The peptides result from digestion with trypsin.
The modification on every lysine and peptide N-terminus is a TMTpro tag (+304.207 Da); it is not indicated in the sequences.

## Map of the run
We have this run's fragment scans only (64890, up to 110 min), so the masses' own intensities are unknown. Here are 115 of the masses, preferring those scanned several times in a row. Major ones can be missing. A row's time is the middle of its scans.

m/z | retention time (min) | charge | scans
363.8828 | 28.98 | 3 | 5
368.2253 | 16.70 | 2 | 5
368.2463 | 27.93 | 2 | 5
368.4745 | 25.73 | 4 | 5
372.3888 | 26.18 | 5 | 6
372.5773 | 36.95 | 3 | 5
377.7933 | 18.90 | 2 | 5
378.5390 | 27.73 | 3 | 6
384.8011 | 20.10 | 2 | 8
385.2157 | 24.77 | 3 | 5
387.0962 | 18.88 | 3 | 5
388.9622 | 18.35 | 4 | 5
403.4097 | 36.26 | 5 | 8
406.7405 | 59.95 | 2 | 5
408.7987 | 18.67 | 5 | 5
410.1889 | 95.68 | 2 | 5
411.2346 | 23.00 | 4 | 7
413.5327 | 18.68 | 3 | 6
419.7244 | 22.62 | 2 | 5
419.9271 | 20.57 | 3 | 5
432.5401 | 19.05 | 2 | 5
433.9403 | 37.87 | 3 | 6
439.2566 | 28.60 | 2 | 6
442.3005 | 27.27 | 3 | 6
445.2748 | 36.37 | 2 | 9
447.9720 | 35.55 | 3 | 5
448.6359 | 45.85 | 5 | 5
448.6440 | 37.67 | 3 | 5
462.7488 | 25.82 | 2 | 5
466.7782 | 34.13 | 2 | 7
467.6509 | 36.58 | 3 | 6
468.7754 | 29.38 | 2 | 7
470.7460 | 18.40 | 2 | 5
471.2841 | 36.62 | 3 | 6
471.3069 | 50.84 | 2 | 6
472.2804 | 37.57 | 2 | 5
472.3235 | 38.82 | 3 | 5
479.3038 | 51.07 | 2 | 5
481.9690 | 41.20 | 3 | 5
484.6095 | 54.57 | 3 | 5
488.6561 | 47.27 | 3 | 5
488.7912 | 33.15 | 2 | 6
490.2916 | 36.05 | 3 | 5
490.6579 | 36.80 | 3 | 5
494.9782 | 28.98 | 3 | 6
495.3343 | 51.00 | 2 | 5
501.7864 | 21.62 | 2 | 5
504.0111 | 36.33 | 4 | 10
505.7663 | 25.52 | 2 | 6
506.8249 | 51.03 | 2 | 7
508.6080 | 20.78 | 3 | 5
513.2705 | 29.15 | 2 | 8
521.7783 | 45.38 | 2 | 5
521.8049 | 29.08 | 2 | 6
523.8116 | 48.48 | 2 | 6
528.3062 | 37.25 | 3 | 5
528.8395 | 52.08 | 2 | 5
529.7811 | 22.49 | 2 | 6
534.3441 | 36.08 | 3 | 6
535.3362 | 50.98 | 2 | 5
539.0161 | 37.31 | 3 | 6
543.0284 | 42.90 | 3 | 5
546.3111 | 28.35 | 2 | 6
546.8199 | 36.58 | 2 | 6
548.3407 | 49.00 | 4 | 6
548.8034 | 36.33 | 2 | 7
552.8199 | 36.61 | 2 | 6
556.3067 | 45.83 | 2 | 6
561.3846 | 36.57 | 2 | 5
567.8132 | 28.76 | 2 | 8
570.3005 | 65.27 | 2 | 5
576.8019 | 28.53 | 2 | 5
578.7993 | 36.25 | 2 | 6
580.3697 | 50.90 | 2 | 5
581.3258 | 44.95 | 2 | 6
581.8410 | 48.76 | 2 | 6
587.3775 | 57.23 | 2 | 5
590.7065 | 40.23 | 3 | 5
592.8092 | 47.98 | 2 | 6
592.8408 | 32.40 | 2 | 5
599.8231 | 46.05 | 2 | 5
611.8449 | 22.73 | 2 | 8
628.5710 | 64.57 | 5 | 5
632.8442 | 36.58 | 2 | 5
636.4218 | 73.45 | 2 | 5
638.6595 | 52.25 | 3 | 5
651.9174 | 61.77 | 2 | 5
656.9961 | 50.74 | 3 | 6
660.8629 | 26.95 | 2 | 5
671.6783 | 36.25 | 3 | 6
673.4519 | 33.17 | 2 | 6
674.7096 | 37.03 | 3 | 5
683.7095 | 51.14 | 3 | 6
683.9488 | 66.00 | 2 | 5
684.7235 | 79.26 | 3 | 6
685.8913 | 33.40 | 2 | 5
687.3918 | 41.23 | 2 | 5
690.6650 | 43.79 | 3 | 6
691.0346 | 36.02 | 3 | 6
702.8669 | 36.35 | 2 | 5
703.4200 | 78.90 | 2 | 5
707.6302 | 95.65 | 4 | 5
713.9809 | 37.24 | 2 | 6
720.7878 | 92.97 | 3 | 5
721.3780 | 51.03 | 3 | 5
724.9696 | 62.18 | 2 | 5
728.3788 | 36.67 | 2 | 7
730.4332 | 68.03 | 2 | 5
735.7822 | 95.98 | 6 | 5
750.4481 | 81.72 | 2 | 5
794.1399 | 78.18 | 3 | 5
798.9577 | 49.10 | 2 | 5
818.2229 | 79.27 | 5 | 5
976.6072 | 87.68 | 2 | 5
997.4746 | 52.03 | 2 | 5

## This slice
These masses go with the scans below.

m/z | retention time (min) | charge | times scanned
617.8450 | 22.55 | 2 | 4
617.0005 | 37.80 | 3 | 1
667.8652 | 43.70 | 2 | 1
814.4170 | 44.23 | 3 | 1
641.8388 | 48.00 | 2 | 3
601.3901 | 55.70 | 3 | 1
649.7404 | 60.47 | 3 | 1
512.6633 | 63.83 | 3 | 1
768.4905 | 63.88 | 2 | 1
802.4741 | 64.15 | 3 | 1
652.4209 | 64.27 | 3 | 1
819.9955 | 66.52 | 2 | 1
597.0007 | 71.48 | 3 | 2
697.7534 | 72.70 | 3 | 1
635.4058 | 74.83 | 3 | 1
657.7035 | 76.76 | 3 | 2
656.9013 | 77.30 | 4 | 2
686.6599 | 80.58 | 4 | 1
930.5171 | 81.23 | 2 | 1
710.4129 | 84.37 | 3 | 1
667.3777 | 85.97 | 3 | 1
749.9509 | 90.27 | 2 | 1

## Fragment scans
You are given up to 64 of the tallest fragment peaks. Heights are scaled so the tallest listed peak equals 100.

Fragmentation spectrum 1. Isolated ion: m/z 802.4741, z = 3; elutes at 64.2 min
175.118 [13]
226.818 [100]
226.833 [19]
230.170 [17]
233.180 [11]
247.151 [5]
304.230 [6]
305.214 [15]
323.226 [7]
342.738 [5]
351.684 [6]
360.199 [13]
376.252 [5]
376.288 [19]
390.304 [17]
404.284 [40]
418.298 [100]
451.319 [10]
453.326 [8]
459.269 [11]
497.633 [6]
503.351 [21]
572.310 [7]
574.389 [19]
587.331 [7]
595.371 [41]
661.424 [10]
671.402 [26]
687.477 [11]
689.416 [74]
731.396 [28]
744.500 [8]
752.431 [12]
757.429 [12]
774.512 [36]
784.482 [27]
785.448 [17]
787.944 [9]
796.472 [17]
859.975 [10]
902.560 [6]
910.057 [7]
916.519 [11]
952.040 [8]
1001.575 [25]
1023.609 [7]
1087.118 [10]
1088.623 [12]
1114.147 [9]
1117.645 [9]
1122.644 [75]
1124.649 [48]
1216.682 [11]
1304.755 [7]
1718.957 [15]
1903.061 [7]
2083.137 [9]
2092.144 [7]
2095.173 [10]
Leading candidate: VVALGSAAQDKGLQVGQR
Estimated confidence: 99%
Annotation: 175.118 is y1, 360.199 is y3, 459.269 is y4, 587.331 is y5, 757.429 is y7, 595.371 is y8++, 1304.755 is y9, 752.431 is y11++, 787.944 is y12++, 1718.957 is y14, 859.975 is y14++, 916.519 is y15++, 1903.061 is y16, 952.040 is y16++, 1001.575 is y17++, 404.284 is b1, 503.351 is b2, 574.389 is b3, 687.477 is b4, 744.500 is b5, 902.560 is b7, 1216.682 is b10, 910.057 is b13++, 1023.609 is b15++, 376.288 is a1, 796.472 is precursor-H2O+++, 305.214 is cleaved tag

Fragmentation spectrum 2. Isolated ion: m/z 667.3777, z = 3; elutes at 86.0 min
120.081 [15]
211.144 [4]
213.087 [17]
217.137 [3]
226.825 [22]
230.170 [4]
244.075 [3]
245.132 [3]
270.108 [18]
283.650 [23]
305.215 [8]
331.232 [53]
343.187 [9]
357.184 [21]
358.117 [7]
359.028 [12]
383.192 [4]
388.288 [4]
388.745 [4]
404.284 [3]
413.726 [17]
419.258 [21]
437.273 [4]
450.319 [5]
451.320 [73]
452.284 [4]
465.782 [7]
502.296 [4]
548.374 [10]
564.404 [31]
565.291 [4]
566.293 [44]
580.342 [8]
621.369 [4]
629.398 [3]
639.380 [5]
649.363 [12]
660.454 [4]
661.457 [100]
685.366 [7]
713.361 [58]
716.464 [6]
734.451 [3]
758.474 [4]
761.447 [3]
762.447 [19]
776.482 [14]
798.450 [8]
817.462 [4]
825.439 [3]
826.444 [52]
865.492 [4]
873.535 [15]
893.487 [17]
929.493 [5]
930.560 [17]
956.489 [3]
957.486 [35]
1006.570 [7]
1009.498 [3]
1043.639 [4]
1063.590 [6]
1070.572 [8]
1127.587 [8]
Leading candidate: NM[Oxidation]FLMLGPDPLK
Estimated confidence: 99%
Annotation: 451.320 is y1, 564.404 is y2, 661.457 is y3, 331.232 is y3++, 776.482 is y4, 388.745 is y4++, 873.535 is y5, 437.273 is y5++, 930.560 is y6, 465.782 is y6++, 1043.639 is y7, 419.258 is b1, 566.293 is b2, 713.361 is b3, 826.444 is b4, 957.486 is b5, 1070.572 is b6, 1127.587 is b7, 758.474 is y4-H2O, 502.296 is b2-CH4SO, 649.363 is b3-CH4SO, 762.447 is b4-CH4SO, 893.487 is b5-CH4SO, 1006.570 is b6-CH4SO, 1063.590 is b7-CH4SO, 685.366 is a3, 798.450 is a4, 929.493 is a5, 211.144 is PL internal, 213.087 is PD internal, 217.137 is LM-CO internal, 245.132 is LM internal, 270.108 is GPD internal, 383.192 is LGPD internal, 120.081 is Imm-F, 305.215 is cleaved tag

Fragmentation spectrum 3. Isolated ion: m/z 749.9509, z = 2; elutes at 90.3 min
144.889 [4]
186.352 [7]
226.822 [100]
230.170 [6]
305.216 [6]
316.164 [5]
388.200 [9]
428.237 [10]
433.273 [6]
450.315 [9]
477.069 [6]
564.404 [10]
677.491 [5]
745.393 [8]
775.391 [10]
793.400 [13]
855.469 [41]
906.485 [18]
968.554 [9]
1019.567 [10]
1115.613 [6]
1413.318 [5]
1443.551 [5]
Leading candidate: no reliable match

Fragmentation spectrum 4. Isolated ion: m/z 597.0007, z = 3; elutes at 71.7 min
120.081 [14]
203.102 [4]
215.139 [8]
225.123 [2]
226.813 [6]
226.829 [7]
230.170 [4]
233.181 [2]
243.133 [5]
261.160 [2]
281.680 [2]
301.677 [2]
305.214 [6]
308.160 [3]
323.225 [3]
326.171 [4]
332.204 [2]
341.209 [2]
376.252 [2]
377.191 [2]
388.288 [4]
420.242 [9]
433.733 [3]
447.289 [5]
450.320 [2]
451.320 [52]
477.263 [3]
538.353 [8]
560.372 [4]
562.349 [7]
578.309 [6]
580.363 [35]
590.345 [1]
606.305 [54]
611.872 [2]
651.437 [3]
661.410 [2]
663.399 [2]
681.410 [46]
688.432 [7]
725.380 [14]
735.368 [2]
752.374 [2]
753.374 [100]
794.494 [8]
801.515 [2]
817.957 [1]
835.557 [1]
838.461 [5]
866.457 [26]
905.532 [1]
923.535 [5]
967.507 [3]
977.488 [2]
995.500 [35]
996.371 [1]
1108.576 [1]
Leading candidate: N[Deamidated]GEFIEITEK
Estimated confidence: 99%
Annotation: 451.320 is y1, 580.363 is y2, 681.410 is y3, 341.209 is y3++, 794.494 is y4, 923.535 is y5, 420.242 is b1, 477.263 is b2, 606.305 is b3, 753.374 is b4, 866.457 is b5, 995.500 is b6, 1108.576 is b7, 562.349 is y2-H2O, 281.680 is y2-H2O++, 663.399 is y3-H2O, 332.204 is y3-H2O++, 905.532 is y5-H2O, 735.368 is b4-H2O, 977.488 is b6-H2O, 578.309 is a3, 725.380 is a4, 838.461 is a5, 967.507 is a6, 215.139 is IT internal, 225.123 is IE-H2O internal, 243.133 is IE internal, 261.160 is FI internal, 120.081 is Imm-F, 305.214 is cleaved tag

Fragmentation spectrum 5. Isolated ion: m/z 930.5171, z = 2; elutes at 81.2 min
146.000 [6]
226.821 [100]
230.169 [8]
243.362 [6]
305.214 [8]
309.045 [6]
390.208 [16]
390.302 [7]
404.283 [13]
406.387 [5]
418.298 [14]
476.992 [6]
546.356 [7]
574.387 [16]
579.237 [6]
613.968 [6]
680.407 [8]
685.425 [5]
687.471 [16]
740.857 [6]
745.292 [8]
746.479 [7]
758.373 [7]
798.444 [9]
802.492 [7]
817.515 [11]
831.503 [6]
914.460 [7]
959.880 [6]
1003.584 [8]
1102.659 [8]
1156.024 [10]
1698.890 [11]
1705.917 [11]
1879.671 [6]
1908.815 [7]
Leading candidate: LQTWIGVPGVDQSR
Estimated confidence: 90%
Annotation: 390.208 is y3, 758.373 is y7, 914.460 is y9, 418.298 is b1, 546.356 is b2, 1003.584 is b6, 1102.659 is b7, 390.302 is a1, 305.214 is cleaved tag

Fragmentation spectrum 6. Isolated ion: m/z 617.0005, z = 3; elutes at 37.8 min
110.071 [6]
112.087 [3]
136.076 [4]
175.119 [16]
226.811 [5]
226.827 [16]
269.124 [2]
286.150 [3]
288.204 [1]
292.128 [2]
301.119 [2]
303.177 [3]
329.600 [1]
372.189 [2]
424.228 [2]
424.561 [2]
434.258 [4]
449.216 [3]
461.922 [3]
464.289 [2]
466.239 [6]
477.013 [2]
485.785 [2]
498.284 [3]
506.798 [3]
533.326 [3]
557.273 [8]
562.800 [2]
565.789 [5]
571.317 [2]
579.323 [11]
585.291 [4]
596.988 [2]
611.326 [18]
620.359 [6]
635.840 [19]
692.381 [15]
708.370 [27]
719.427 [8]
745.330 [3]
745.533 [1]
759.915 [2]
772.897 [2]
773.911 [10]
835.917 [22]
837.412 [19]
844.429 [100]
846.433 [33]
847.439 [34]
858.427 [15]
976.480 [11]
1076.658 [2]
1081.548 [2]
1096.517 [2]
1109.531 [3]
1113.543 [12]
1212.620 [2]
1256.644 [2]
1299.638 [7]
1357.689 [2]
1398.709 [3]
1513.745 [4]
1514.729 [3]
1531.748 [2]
Leading candidate: EVSVHREEIYQR
Estimated confidence: 99%
Annotation: 175.119 is y1, 303.177 is y2, 466.239 is y3, 579.323 is y4, 708.370 is y5, 837.412 is y6, 565.789 is y8++, 434.258 is b1, 533.326 is b2, 620.359 is b3, 719.427 is b4, 506.798 is b6++, 571.317 is b7++, 635.840 is b8++, 692.381 is b9++, 773.911 is b10++, 286.150 is y2-NH3, 449.216 is y3-NH3, 976.480 is y7-NH3, 1113.543 is y8-NH3, 557.273 is y8-NH3++, 1212.620 is y9-NH3, 1299.638 is y10-NH3, 1398.709 is y11-NH3, 498.284 is b6-NH3++, 562.800 is b7-NH3++, 611.326 is precursor-NH3+++, 292.128 is YQ internal, 110.071 is Imm-H, 112.087 is Imm-R-NH3, 136.076 is Imm-Y

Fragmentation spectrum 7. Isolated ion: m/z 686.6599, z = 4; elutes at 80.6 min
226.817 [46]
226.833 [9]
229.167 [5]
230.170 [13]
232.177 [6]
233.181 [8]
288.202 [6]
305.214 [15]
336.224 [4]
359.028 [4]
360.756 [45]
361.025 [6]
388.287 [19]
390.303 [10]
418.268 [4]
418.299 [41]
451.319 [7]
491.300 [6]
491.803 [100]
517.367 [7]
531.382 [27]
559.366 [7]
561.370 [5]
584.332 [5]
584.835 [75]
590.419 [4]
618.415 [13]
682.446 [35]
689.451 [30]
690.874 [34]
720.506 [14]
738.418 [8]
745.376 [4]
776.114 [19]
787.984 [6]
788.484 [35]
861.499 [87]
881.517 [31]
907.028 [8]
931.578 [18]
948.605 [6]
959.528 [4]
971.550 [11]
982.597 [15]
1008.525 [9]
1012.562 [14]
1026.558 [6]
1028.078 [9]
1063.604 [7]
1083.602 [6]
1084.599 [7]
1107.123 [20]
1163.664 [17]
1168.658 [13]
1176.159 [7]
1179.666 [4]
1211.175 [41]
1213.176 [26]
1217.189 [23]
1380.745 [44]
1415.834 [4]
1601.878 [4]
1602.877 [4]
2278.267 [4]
Leading candidate: LISALEKPDADFDKLR
Estimated confidence: 99%
Annotation: 288.202 is y2, 720.506 is y3, 360.756 is y3++, 418.268 is y4++, 982.597 is y5, 491.803 is y5++, 1168.658 is y7, 584.835 is y7++, 1380.745 is y9, 690.874 is y9++, 907.028 is y10++, 971.550 is y11++, 1028.078 is y12++, 1063.604 is y13++, 1107.123 is y14++, 738.418 is y14+++, 1163.664 is y15++, 776.114 is y15+++, 418.299 is b1, 531.382 is b2, 618.415 is b3, 689.451 is b4, 931.578 is b6, 682.446 is b7++, 788.484 is b9++, 881.517 is b11++, 1012.562 is b13++, 390.303 is a1, 590.419 is a3, 305.214 is cleaved tag

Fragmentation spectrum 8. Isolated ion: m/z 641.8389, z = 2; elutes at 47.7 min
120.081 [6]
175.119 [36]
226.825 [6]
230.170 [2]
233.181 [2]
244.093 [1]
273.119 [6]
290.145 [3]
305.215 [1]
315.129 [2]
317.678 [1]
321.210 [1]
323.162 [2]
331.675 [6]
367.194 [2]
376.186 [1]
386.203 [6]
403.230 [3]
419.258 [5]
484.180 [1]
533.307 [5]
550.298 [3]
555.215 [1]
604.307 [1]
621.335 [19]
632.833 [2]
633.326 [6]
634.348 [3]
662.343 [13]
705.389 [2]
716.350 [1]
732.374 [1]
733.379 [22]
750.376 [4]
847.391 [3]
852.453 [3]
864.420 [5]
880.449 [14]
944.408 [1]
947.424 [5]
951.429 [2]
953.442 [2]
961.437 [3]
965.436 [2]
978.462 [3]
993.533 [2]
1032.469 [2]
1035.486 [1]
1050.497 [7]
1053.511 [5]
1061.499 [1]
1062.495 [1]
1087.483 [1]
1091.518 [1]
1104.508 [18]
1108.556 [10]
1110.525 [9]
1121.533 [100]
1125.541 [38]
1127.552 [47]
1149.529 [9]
Leading candidate: NNEAFLDR
Estimated confidence: 99%
Annotation: 175.119 is y1, 290.145 is y2, 403.230 is y3, 550.298 is y4, 621.335 is y5, 750.376 is y6, 864.420 is y7, 419.258 is b1, 662.343 is b3, 733.379 is b4, 880.449 is b5, 993.533 is b6, 1108.556 is b7, 273.119 is y2-NH3, 386.203 is y3-NH3, 604.307 is y5-NH3, 732.374 is y6-H2O, 847.391 is y7-NH3, 716.350 is b4-NH3, 634.348 is a3, 705.389 is a4, 852.453 is a5, 632.833 is precursor-H2O++, 633.326 is precursor-NH3++, 315.129 is NEA internal, 376.186 is FLD internal, 120.081 is Imm-F, 305.215 is cleaved tag

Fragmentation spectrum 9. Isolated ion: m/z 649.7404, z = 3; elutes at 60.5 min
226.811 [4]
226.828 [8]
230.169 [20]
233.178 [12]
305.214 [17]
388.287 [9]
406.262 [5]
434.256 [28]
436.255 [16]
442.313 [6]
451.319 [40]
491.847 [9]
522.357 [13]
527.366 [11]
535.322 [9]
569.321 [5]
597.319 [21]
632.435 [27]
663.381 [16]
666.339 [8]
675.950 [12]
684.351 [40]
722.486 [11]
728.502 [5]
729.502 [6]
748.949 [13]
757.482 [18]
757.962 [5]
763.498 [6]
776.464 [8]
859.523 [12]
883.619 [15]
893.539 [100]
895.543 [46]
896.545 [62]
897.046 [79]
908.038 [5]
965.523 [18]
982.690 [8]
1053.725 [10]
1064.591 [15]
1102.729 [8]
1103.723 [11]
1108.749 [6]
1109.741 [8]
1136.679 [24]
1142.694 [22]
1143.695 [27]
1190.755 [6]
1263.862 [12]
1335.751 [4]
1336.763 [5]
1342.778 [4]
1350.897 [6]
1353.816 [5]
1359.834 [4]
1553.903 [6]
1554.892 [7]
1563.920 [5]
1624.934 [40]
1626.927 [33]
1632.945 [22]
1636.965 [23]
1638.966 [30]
Leading candidate: EYSPLAVKK
Estimated confidence: 99%
Annotation: 451.319 is y1, 883.619 is y2, 442.313 is y2++, 982.690 is y3, 491.847 is y3++, 1053.725 is y4, 527.366 is y4++, 1263.862 is y6, 632.435 is y6++, 1350.897 is y7, 675.950 is y7++, 757.482 is y8++, 434.256 is b1, 597.319 is b2, 684.351 is b3, 965.523 is b6, 1064.591 is b7, 748.949 is b8++, 666.339 is b3-H2O, 406.262 is a1, 569.321 is a2, 305.214 is cleaved tag

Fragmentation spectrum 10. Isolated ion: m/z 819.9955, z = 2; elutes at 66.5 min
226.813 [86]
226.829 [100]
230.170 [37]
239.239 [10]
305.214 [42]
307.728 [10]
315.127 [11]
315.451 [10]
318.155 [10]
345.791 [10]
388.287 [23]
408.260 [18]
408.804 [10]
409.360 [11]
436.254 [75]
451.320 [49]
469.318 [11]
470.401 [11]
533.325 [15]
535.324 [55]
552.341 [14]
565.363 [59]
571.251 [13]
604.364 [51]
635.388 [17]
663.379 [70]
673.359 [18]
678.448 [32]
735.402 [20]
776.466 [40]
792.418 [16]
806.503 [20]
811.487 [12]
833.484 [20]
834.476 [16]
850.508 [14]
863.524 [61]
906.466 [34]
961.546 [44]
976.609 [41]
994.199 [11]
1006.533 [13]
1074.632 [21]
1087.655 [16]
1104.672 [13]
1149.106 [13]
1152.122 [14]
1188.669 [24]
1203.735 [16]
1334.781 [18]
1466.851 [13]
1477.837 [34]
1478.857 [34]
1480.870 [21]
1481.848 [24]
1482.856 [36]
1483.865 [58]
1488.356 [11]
Leading candidate: MVQIGQINK
Estimated confidence: 99%
Annotation: 451.320 is y1, 565.363 is y2, 678.448 is y3, 806.503 is y4, 863.524 is y5, 976.609 is y6, 1104.672 is y7, 1203.735 is y8, 436.254 is b1, 535.324 is b2, 663.379 is b3, 776.466 is b4, 833.484 is b5, 961.546 is b6, 1074.632 is b7, 1188.669 is b8, 408.260 is a1, 635.388 is a3, 811.487 is precursor-NH3++, 305.214 is cleaved tag
Another precursor seems to contribute: EVAMGNVGYQDSLDANEAIR (3+), giving 533.325 is b2, 604.364 is b3, 673.359 is y6, 735.402 is b4, 906.466 is b6

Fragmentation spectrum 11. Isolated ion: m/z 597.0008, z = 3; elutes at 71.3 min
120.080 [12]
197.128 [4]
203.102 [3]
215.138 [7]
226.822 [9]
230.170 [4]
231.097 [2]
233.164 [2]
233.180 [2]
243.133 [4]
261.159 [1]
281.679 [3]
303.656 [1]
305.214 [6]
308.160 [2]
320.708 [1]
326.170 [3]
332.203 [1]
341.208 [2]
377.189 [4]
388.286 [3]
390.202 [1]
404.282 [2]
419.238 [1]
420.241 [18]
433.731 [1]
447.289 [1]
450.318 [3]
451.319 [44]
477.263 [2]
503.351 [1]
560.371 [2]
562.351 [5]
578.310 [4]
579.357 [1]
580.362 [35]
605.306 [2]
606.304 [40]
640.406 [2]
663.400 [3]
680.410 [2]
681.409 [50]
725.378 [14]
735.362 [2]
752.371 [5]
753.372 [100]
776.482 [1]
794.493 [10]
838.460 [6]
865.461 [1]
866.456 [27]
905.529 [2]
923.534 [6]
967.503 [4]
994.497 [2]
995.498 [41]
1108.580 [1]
The same precursor as scan 4 and at about the same time. Shared peaks include that scan's b6, b7, y1, y2, y3, y3++, y4 and y5.
Leading candidate: N[Deamidated]GEFIEITEK
Estimated confidence: 99%
Annotation: 451.319 is y1, 580.362 is y2, 681.409 is y3, 341.208 is y3++, 794.493 is y4, 923.534 is y5, 420.241 is b1, 477.263 is b2, 606.304 is b3, 753.372 is b4, 866.456 is b5, 995.498 is b6, 1108.580 is b7, 562.351 is y2-H2O, 281.679 is y2-H2O++, 663.400 is y3-H2O, 332.203 is y3-H2O++, 776.482 is y4-H2O, 905.529 is y5-H2O, 735.362 is b4-H2O, 578.310 is a3, 725.378 is a4, 838.460 is a5, 967.503 is a6, 197.128 is IT-H2O internal, 203.102 is TE-CO internal, 215.138 is IT internal, 231.097 is TE internal, 233.164 is FI-CO internal, 243.133 is IE internal, 261.159 is FI internal, 390.202 is EFI internal, 120.080 is Imm-F, 305.214 is cleaved tag

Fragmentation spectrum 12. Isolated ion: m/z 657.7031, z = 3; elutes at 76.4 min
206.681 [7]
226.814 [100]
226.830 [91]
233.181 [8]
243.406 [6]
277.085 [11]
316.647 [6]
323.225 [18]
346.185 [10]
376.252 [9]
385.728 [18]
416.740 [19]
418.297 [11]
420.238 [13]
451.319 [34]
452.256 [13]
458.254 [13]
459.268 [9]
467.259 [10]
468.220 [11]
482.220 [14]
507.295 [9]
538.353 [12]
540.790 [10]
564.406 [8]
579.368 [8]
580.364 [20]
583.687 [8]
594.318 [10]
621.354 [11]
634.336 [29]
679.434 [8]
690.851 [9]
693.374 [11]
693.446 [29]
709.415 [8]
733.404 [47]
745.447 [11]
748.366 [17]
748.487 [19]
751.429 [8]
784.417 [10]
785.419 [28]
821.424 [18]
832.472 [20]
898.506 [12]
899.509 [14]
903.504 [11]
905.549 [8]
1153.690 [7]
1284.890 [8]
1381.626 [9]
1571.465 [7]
Leading candidate: DDVVVAM[Oxidation]EVLEK
Estimated confidence: 99%
Annotation: 451.319 is y1, 580.364 is y2, 693.446 is y3, 420.238 is b1, 634.336 is b3, 733.404 is b4, 832.472 is b5, 903.504 is b6
Another precursor seems to contribute: AFVSHSFWNDANQGASFIGNR (4+), giving 346.185 is y3, 459.268 is y4, 709.415 is b4, 821.424 is y8

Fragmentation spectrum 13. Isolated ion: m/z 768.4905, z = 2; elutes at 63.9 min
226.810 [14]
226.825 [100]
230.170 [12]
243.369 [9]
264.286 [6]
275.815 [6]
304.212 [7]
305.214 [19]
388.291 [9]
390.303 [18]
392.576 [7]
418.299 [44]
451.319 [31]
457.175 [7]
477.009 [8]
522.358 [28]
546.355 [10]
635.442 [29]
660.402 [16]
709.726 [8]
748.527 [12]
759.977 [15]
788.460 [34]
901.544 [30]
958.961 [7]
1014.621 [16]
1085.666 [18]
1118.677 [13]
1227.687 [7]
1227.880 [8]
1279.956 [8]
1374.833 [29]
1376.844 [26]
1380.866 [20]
Leading candidate: IQNQILAK
Estimated confidence: 99%
Annotation: 451.319 is y1, 522.358 is y2, 635.442 is y3, 748.527 is y4, 1118.677 is y7, 418.299 is b1, 546.355 is b2, 660.402 is b3, 788.460 is b4, 901.544 is b5, 1014.621 is b6, 1085.666 is b7, 390.303 is a1, 759.977 is precursor-NH3++, 305.214 is cleaved tag

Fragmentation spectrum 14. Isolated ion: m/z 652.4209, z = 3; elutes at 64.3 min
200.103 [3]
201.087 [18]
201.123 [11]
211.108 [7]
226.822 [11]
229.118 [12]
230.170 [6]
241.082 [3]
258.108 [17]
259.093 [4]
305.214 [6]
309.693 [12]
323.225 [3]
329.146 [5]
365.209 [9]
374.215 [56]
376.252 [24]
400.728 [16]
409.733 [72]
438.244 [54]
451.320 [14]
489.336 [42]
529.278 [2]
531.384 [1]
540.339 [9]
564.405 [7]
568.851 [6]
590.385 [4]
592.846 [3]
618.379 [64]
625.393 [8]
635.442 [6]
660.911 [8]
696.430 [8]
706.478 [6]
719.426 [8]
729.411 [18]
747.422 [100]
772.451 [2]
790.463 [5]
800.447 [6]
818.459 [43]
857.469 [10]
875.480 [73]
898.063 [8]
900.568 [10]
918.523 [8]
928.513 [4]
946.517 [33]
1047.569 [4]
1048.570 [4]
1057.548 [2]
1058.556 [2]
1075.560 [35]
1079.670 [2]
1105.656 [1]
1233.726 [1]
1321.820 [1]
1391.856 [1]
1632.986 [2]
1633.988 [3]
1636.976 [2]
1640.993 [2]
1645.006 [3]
Leading candidate: KINDGLAAIK
Estimated confidence: 90%
Annotation: 451.320 is y1, 564.405 is y2, 635.442 is y3, 706.478 is y4, 1105.656 is y8, 1079.670 is b4, 540.339 is b4++, 568.851 is b5++, 625.393 is b6++, 660.911 is b7++, 1391.856 is b8, 696.430 is b8++, 305.214 is cleaved tag

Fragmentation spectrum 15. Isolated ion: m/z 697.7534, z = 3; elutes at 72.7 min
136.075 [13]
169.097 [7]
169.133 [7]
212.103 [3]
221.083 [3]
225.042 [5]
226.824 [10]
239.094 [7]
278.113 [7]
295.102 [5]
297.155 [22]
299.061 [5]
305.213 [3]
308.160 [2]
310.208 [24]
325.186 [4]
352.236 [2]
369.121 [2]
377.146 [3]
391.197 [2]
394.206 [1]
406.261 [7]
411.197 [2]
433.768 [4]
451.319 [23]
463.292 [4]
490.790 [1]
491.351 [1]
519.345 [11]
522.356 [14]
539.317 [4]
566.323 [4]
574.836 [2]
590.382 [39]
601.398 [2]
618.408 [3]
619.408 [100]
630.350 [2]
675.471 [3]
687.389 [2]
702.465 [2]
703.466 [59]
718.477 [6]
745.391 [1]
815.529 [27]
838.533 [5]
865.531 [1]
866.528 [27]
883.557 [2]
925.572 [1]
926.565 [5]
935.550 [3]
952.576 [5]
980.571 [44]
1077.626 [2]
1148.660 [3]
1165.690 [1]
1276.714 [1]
Leading candidate: TLALYNPAQPVPAK
Estimated confidence: 99%
Annotation: 451.319 is y1, 522.356 is y2, 619.408 is y3, 310.208 is y3++, 718.477 is y4, 815.529 is y5, 406.261 is b1, 519.345 is b2, 590.382 is b3, 703.466 is b4, 866.528 is b5, 980.571 is b6, 1077.626 is b7, 1148.660 is b8, 1276.714 is b9, 601.398 is y3-H2O, 926.565 is y6-NH3, 491.351 is a2, 675.471 is a4, 838.533 is a5, 952.576 is a6, 169.097 is PA internal, 212.103 is NP internal, 278.113 is YN internal, 297.155 is PAQ internal, 325.186 is QPV internal, 391.197 is LYN internal, 394.206 is PAQP internal, 411.197 is NPAQ internal, 136.075 is Imm-Y, 305.213 is cleaved tag

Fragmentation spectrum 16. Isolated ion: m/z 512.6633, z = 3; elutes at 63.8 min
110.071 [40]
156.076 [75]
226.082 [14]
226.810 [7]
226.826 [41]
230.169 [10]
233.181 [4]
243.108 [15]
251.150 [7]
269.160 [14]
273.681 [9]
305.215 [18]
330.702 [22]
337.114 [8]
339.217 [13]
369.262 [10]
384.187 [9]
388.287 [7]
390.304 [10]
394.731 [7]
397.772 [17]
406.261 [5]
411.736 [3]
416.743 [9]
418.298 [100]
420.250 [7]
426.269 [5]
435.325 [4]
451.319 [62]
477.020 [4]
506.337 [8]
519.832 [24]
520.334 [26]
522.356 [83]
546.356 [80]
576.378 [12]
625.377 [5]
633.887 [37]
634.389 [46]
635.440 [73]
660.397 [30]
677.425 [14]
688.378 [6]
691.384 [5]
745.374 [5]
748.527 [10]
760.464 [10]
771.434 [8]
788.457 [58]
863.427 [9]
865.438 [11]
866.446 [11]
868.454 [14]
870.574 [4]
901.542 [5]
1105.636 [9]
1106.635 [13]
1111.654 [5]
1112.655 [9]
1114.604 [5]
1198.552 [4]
The same neutral mass as scan 13, at another charge and at about the same time. The peaks in common include scan 13's b2, b3, b4, b5, y1, y2, y3 and y4.
Leading candidate: IQNQILAK
Estimated confidence: 99%
Annotation: 451.319 is y1, 522.356 is y2, 635.440 is y3, 748.527 is y4, 418.298 is b1, 546.356 is b2, 660.397 is b3, 788.457 is b4, 901.542 is b5, 771.434 is b4-NH3, 390.304 is a1, 760.464 is a4, 243.108 is QN internal, 426.269 is QILA internal, 305.215 is cleaved tag

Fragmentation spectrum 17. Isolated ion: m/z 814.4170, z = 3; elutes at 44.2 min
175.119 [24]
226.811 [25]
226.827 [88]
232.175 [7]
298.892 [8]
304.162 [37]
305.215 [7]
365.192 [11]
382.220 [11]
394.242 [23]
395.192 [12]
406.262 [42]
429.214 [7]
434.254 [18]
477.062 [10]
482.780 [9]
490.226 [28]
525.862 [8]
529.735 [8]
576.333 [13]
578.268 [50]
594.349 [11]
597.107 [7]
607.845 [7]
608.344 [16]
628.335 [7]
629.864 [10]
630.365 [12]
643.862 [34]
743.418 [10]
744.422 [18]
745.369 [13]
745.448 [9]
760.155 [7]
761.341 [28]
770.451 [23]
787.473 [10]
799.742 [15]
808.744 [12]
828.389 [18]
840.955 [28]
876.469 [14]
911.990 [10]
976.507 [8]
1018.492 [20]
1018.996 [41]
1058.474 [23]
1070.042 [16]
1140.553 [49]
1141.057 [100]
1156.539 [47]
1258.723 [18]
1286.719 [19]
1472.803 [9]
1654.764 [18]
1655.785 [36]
Leading candidate: TPQRPPAYAPPAEAAEGEER
Estimated confidence: 99%
Annotation: 175.119 is y1, 304.162 is y2, 490.226 is y4, 761.341 is y7, 1058.474 is y10, 529.735 is y10++, 578.268 is y11++, 1654.764 is y16, 1018.492 is y19++, 406.262 is b1, 787.473 is b4, 394.242 is b4++, 608.344 is b8++, 1286.719 is b9, 643.862 is b9++, 840.955 is b13++, 876.469 is b14++, 911.990 is b15++, 976.507 is b16++, 770.451 is b4-NH3, 434.254 is b5-NH3++, 482.780 is b6-NH3++, 1258.723 is a9, 808.744 is precursor-NH3+++, 382.220 is PQR internal, 395.192 is PPAE internal, 429.214 is PPAY internal, 305.215 is cleaved tag, 1018.996 is y19++ isotope

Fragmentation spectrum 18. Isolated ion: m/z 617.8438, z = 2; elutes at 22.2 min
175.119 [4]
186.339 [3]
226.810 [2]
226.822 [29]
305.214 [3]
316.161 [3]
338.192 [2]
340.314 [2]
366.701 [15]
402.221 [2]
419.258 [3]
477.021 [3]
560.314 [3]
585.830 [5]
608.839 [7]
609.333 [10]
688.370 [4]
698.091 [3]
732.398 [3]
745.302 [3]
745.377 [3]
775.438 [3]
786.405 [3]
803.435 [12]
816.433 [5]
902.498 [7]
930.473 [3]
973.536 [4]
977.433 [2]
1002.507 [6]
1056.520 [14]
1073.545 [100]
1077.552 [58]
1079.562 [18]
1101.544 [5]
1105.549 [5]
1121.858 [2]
Leading candidate: NQQGAVASR
Estimated confidence: 99%
Annotation: 175.119 is y1, 560.314 is y6, 688.370 is y7, 816.433 is y8, 419.258 is b1, 732.398 is b4, 803.435 is b5, 902.498 is b6, 973.536 is b7, 316.161 is y3-NH3, 786.405 is b5-NH3, 775.438 is a5, 608.839 is precursor-H2O++, 609.333 is precursor-NH3++, 305.214 is cleaved tag

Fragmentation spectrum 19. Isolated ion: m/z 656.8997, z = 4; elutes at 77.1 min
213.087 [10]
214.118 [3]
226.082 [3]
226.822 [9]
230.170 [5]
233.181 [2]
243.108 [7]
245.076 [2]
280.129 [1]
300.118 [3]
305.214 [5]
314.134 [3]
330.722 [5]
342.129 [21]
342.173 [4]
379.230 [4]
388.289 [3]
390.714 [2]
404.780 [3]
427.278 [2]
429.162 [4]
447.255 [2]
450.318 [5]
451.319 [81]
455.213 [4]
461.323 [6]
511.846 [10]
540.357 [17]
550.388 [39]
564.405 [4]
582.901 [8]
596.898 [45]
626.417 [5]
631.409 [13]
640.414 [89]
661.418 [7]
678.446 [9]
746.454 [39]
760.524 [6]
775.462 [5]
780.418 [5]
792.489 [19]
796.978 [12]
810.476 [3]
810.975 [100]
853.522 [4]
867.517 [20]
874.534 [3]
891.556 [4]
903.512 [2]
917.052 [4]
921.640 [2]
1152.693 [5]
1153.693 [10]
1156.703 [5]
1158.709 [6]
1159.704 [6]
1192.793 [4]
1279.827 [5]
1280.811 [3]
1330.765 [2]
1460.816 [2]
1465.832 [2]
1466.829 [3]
Leading candidate: KALTGLSPDEIVNQVK
Estimated confidence: 99%
Annotation: 451.319 is y1, 550.388 is y2, 678.446 is y3, 792.489 is y4, 891.556 is y5, 404.780 is b2++, 921.640 is b3, 461.323 is b3++, 511.846 is b4++, 540.357 is b5++, 1192.793 is b6, 596.898 is b6++, 1279.827 is b7, 640.414 is b7++, 746.454 is b9++, 810.975 is b10++, 867.517 is b11++, 917.052 is b12++, 661.418 is y3-NH3, 775.462 is y4-NH3, 874.534 is y5-NH3, 631.409 is b7-H2O++, 213.087 is PD internal, 214.118 is VN internal, 243.108 is NQ internal, 245.076 is DE internal, 300.118 is SPD internal, 342.129 is PDE internal, 429.162 is SPDE internal, 455.213 is PDEI internal, 305.214 is cleaved tag

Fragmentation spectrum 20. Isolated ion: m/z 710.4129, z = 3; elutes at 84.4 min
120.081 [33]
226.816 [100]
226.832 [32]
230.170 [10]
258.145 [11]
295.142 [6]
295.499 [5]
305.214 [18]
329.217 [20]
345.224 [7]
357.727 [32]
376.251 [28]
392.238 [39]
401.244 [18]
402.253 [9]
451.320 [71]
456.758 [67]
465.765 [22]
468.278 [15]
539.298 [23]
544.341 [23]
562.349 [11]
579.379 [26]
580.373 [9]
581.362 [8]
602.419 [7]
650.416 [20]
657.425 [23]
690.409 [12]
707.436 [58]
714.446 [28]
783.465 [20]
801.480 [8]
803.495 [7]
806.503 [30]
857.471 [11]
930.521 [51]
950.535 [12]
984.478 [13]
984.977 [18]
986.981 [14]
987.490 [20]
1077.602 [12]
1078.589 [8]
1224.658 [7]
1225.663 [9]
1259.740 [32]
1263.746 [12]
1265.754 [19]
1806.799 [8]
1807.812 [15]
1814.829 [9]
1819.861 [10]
Leading candidate: APALGSEFFVVGAQK
Estimated confidence: 99%
Annotation: 451.320 is y1, 579.379 is y2, 650.416 is y3, 707.436 is y4, 806.503 is y5, 376.251 is b1, 544.341 is b3, 657.425 is b4, 714.446 is b5, 801.480 is b6, 930.521 is b7, 1224.658 is b9, 562.349 is y2-NH3, 690.409 is y4-NH3, 783.465 is b6-H2O, 258.145 is LGS internal, 295.142 is FF internal, 120.081 is Imm-F, 305.214 is cleaved tag, 1225.663 is b9 isotope

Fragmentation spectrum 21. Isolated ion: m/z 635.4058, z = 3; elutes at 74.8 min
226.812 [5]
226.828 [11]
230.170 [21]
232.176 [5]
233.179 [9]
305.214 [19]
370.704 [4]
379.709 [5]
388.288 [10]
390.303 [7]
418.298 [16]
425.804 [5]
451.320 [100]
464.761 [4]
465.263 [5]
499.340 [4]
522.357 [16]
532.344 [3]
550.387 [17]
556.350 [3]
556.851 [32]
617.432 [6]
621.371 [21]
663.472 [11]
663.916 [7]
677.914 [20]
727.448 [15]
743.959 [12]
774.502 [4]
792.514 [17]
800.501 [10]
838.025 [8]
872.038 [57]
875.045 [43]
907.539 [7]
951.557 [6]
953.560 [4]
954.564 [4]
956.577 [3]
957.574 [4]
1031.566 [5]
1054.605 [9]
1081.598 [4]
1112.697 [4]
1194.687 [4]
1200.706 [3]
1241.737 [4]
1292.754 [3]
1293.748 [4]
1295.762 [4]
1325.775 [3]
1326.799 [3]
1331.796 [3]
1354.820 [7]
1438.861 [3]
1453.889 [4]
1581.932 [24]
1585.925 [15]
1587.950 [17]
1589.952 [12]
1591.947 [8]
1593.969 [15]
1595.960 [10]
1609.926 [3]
Leading candidate: IKFDELVK
Estimated confidence: 99%
Annotation: 451.320 is y1, 550.387 is y2, 663.472 is y3, 792.514 is y4, 907.539 is y5, 1054.605 is y6, 743.959 is y7++, 418.298 is b1, 425.804 is b2++, 499.340 is b3++, 1112.697 is b4, 556.851 is b4++, 1241.737 is b5, 621.371 is b5++, 1354.820 is b6, 677.914 is b6++, 1453.889 is b7, 727.448 is b7++, 774.502 is y4-H2O, 390.303 is a1, 305.214 is cleaved tag

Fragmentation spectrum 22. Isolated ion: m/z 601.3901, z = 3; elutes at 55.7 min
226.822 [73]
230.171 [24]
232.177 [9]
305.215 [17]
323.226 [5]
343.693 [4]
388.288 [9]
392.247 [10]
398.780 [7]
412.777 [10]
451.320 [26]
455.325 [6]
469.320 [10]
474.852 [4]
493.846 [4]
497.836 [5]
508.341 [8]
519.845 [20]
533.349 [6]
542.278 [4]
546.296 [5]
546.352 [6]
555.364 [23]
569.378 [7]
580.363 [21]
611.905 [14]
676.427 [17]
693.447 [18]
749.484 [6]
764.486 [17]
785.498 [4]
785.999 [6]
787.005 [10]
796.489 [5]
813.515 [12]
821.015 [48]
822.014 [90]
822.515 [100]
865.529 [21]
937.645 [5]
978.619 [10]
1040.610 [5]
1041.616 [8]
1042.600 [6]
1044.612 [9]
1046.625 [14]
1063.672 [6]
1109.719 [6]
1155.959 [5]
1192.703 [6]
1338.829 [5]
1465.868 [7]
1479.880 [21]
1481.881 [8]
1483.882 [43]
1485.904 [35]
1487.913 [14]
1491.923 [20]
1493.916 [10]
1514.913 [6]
Leading candidate: SKITAIEK
Estimated confidence: 99%
Annotation: 451.320 is y1, 580.363 is y2, 693.447 is y3, 764.486 is y4, 865.529 is y5, 978.619 is y6, 392.247 is b1, 412.777 is b2++, 469.320 is b3++, 519.845 is b4++, 1109.719 is b5, 555.364 is b5++, 611.905 is b6++, 676.427 is b7++, 546.352 is b5-H2O++, 305.215 is cleaved tag

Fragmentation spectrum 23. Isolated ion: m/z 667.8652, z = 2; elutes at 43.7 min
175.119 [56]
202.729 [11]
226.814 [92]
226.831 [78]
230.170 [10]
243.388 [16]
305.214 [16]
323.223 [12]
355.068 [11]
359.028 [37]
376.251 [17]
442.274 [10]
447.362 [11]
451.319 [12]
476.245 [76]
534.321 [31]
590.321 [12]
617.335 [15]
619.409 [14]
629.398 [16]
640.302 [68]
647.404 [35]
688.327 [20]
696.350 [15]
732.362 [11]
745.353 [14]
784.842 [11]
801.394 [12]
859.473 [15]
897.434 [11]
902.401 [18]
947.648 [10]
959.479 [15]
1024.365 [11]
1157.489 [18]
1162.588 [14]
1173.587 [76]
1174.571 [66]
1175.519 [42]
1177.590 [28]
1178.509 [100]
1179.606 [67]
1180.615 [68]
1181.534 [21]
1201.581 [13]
Leading candidate: AASIPDATER
Estimated confidence: 99%
Annotation: 175.119 is y1, 476.245 is y4, 688.327 is y6, 959.479 is y9, 376.251 is b1, 534.321 is b3, 647.404 is b4, 629.398 is b4-H2O, 619.409 is a4, 305.214 is cleaved tag

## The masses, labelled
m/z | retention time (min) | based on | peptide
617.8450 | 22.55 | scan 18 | NQQGAVASR
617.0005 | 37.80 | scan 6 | EVSVHREEIYQR
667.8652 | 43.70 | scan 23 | AASIPDATER
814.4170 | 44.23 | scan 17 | TPQRPPAYAPPAEAAEGEER
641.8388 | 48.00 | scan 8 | NNEAFLDR
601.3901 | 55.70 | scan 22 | SKITAIEK
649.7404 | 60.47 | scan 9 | EYSPLAVKK
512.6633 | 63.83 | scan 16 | IQNQILAK
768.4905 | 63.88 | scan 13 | IQNQILAK
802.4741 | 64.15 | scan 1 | VVALGSAAQDKGLQVGQR
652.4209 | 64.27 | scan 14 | KINDGLAAIK
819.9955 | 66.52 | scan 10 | MVQIGQINK
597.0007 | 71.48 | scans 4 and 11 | N[Deamidated]GEFIEITEK
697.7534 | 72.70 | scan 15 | TLALYNPAQPVPAK
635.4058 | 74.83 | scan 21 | IKFDELVK
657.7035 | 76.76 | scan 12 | DDVVVAM[Oxidation]EVLEK
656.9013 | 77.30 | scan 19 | KALTGLSPDEIVNQVK
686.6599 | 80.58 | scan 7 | LISALEKPDADFDKLR
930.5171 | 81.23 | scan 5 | LQTWIGVPGVDQSR
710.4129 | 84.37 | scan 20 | APALGSEFFVVGAQK
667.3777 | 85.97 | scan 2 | NM[Oxidation]FLMLGPDPLK
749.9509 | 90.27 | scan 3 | unknown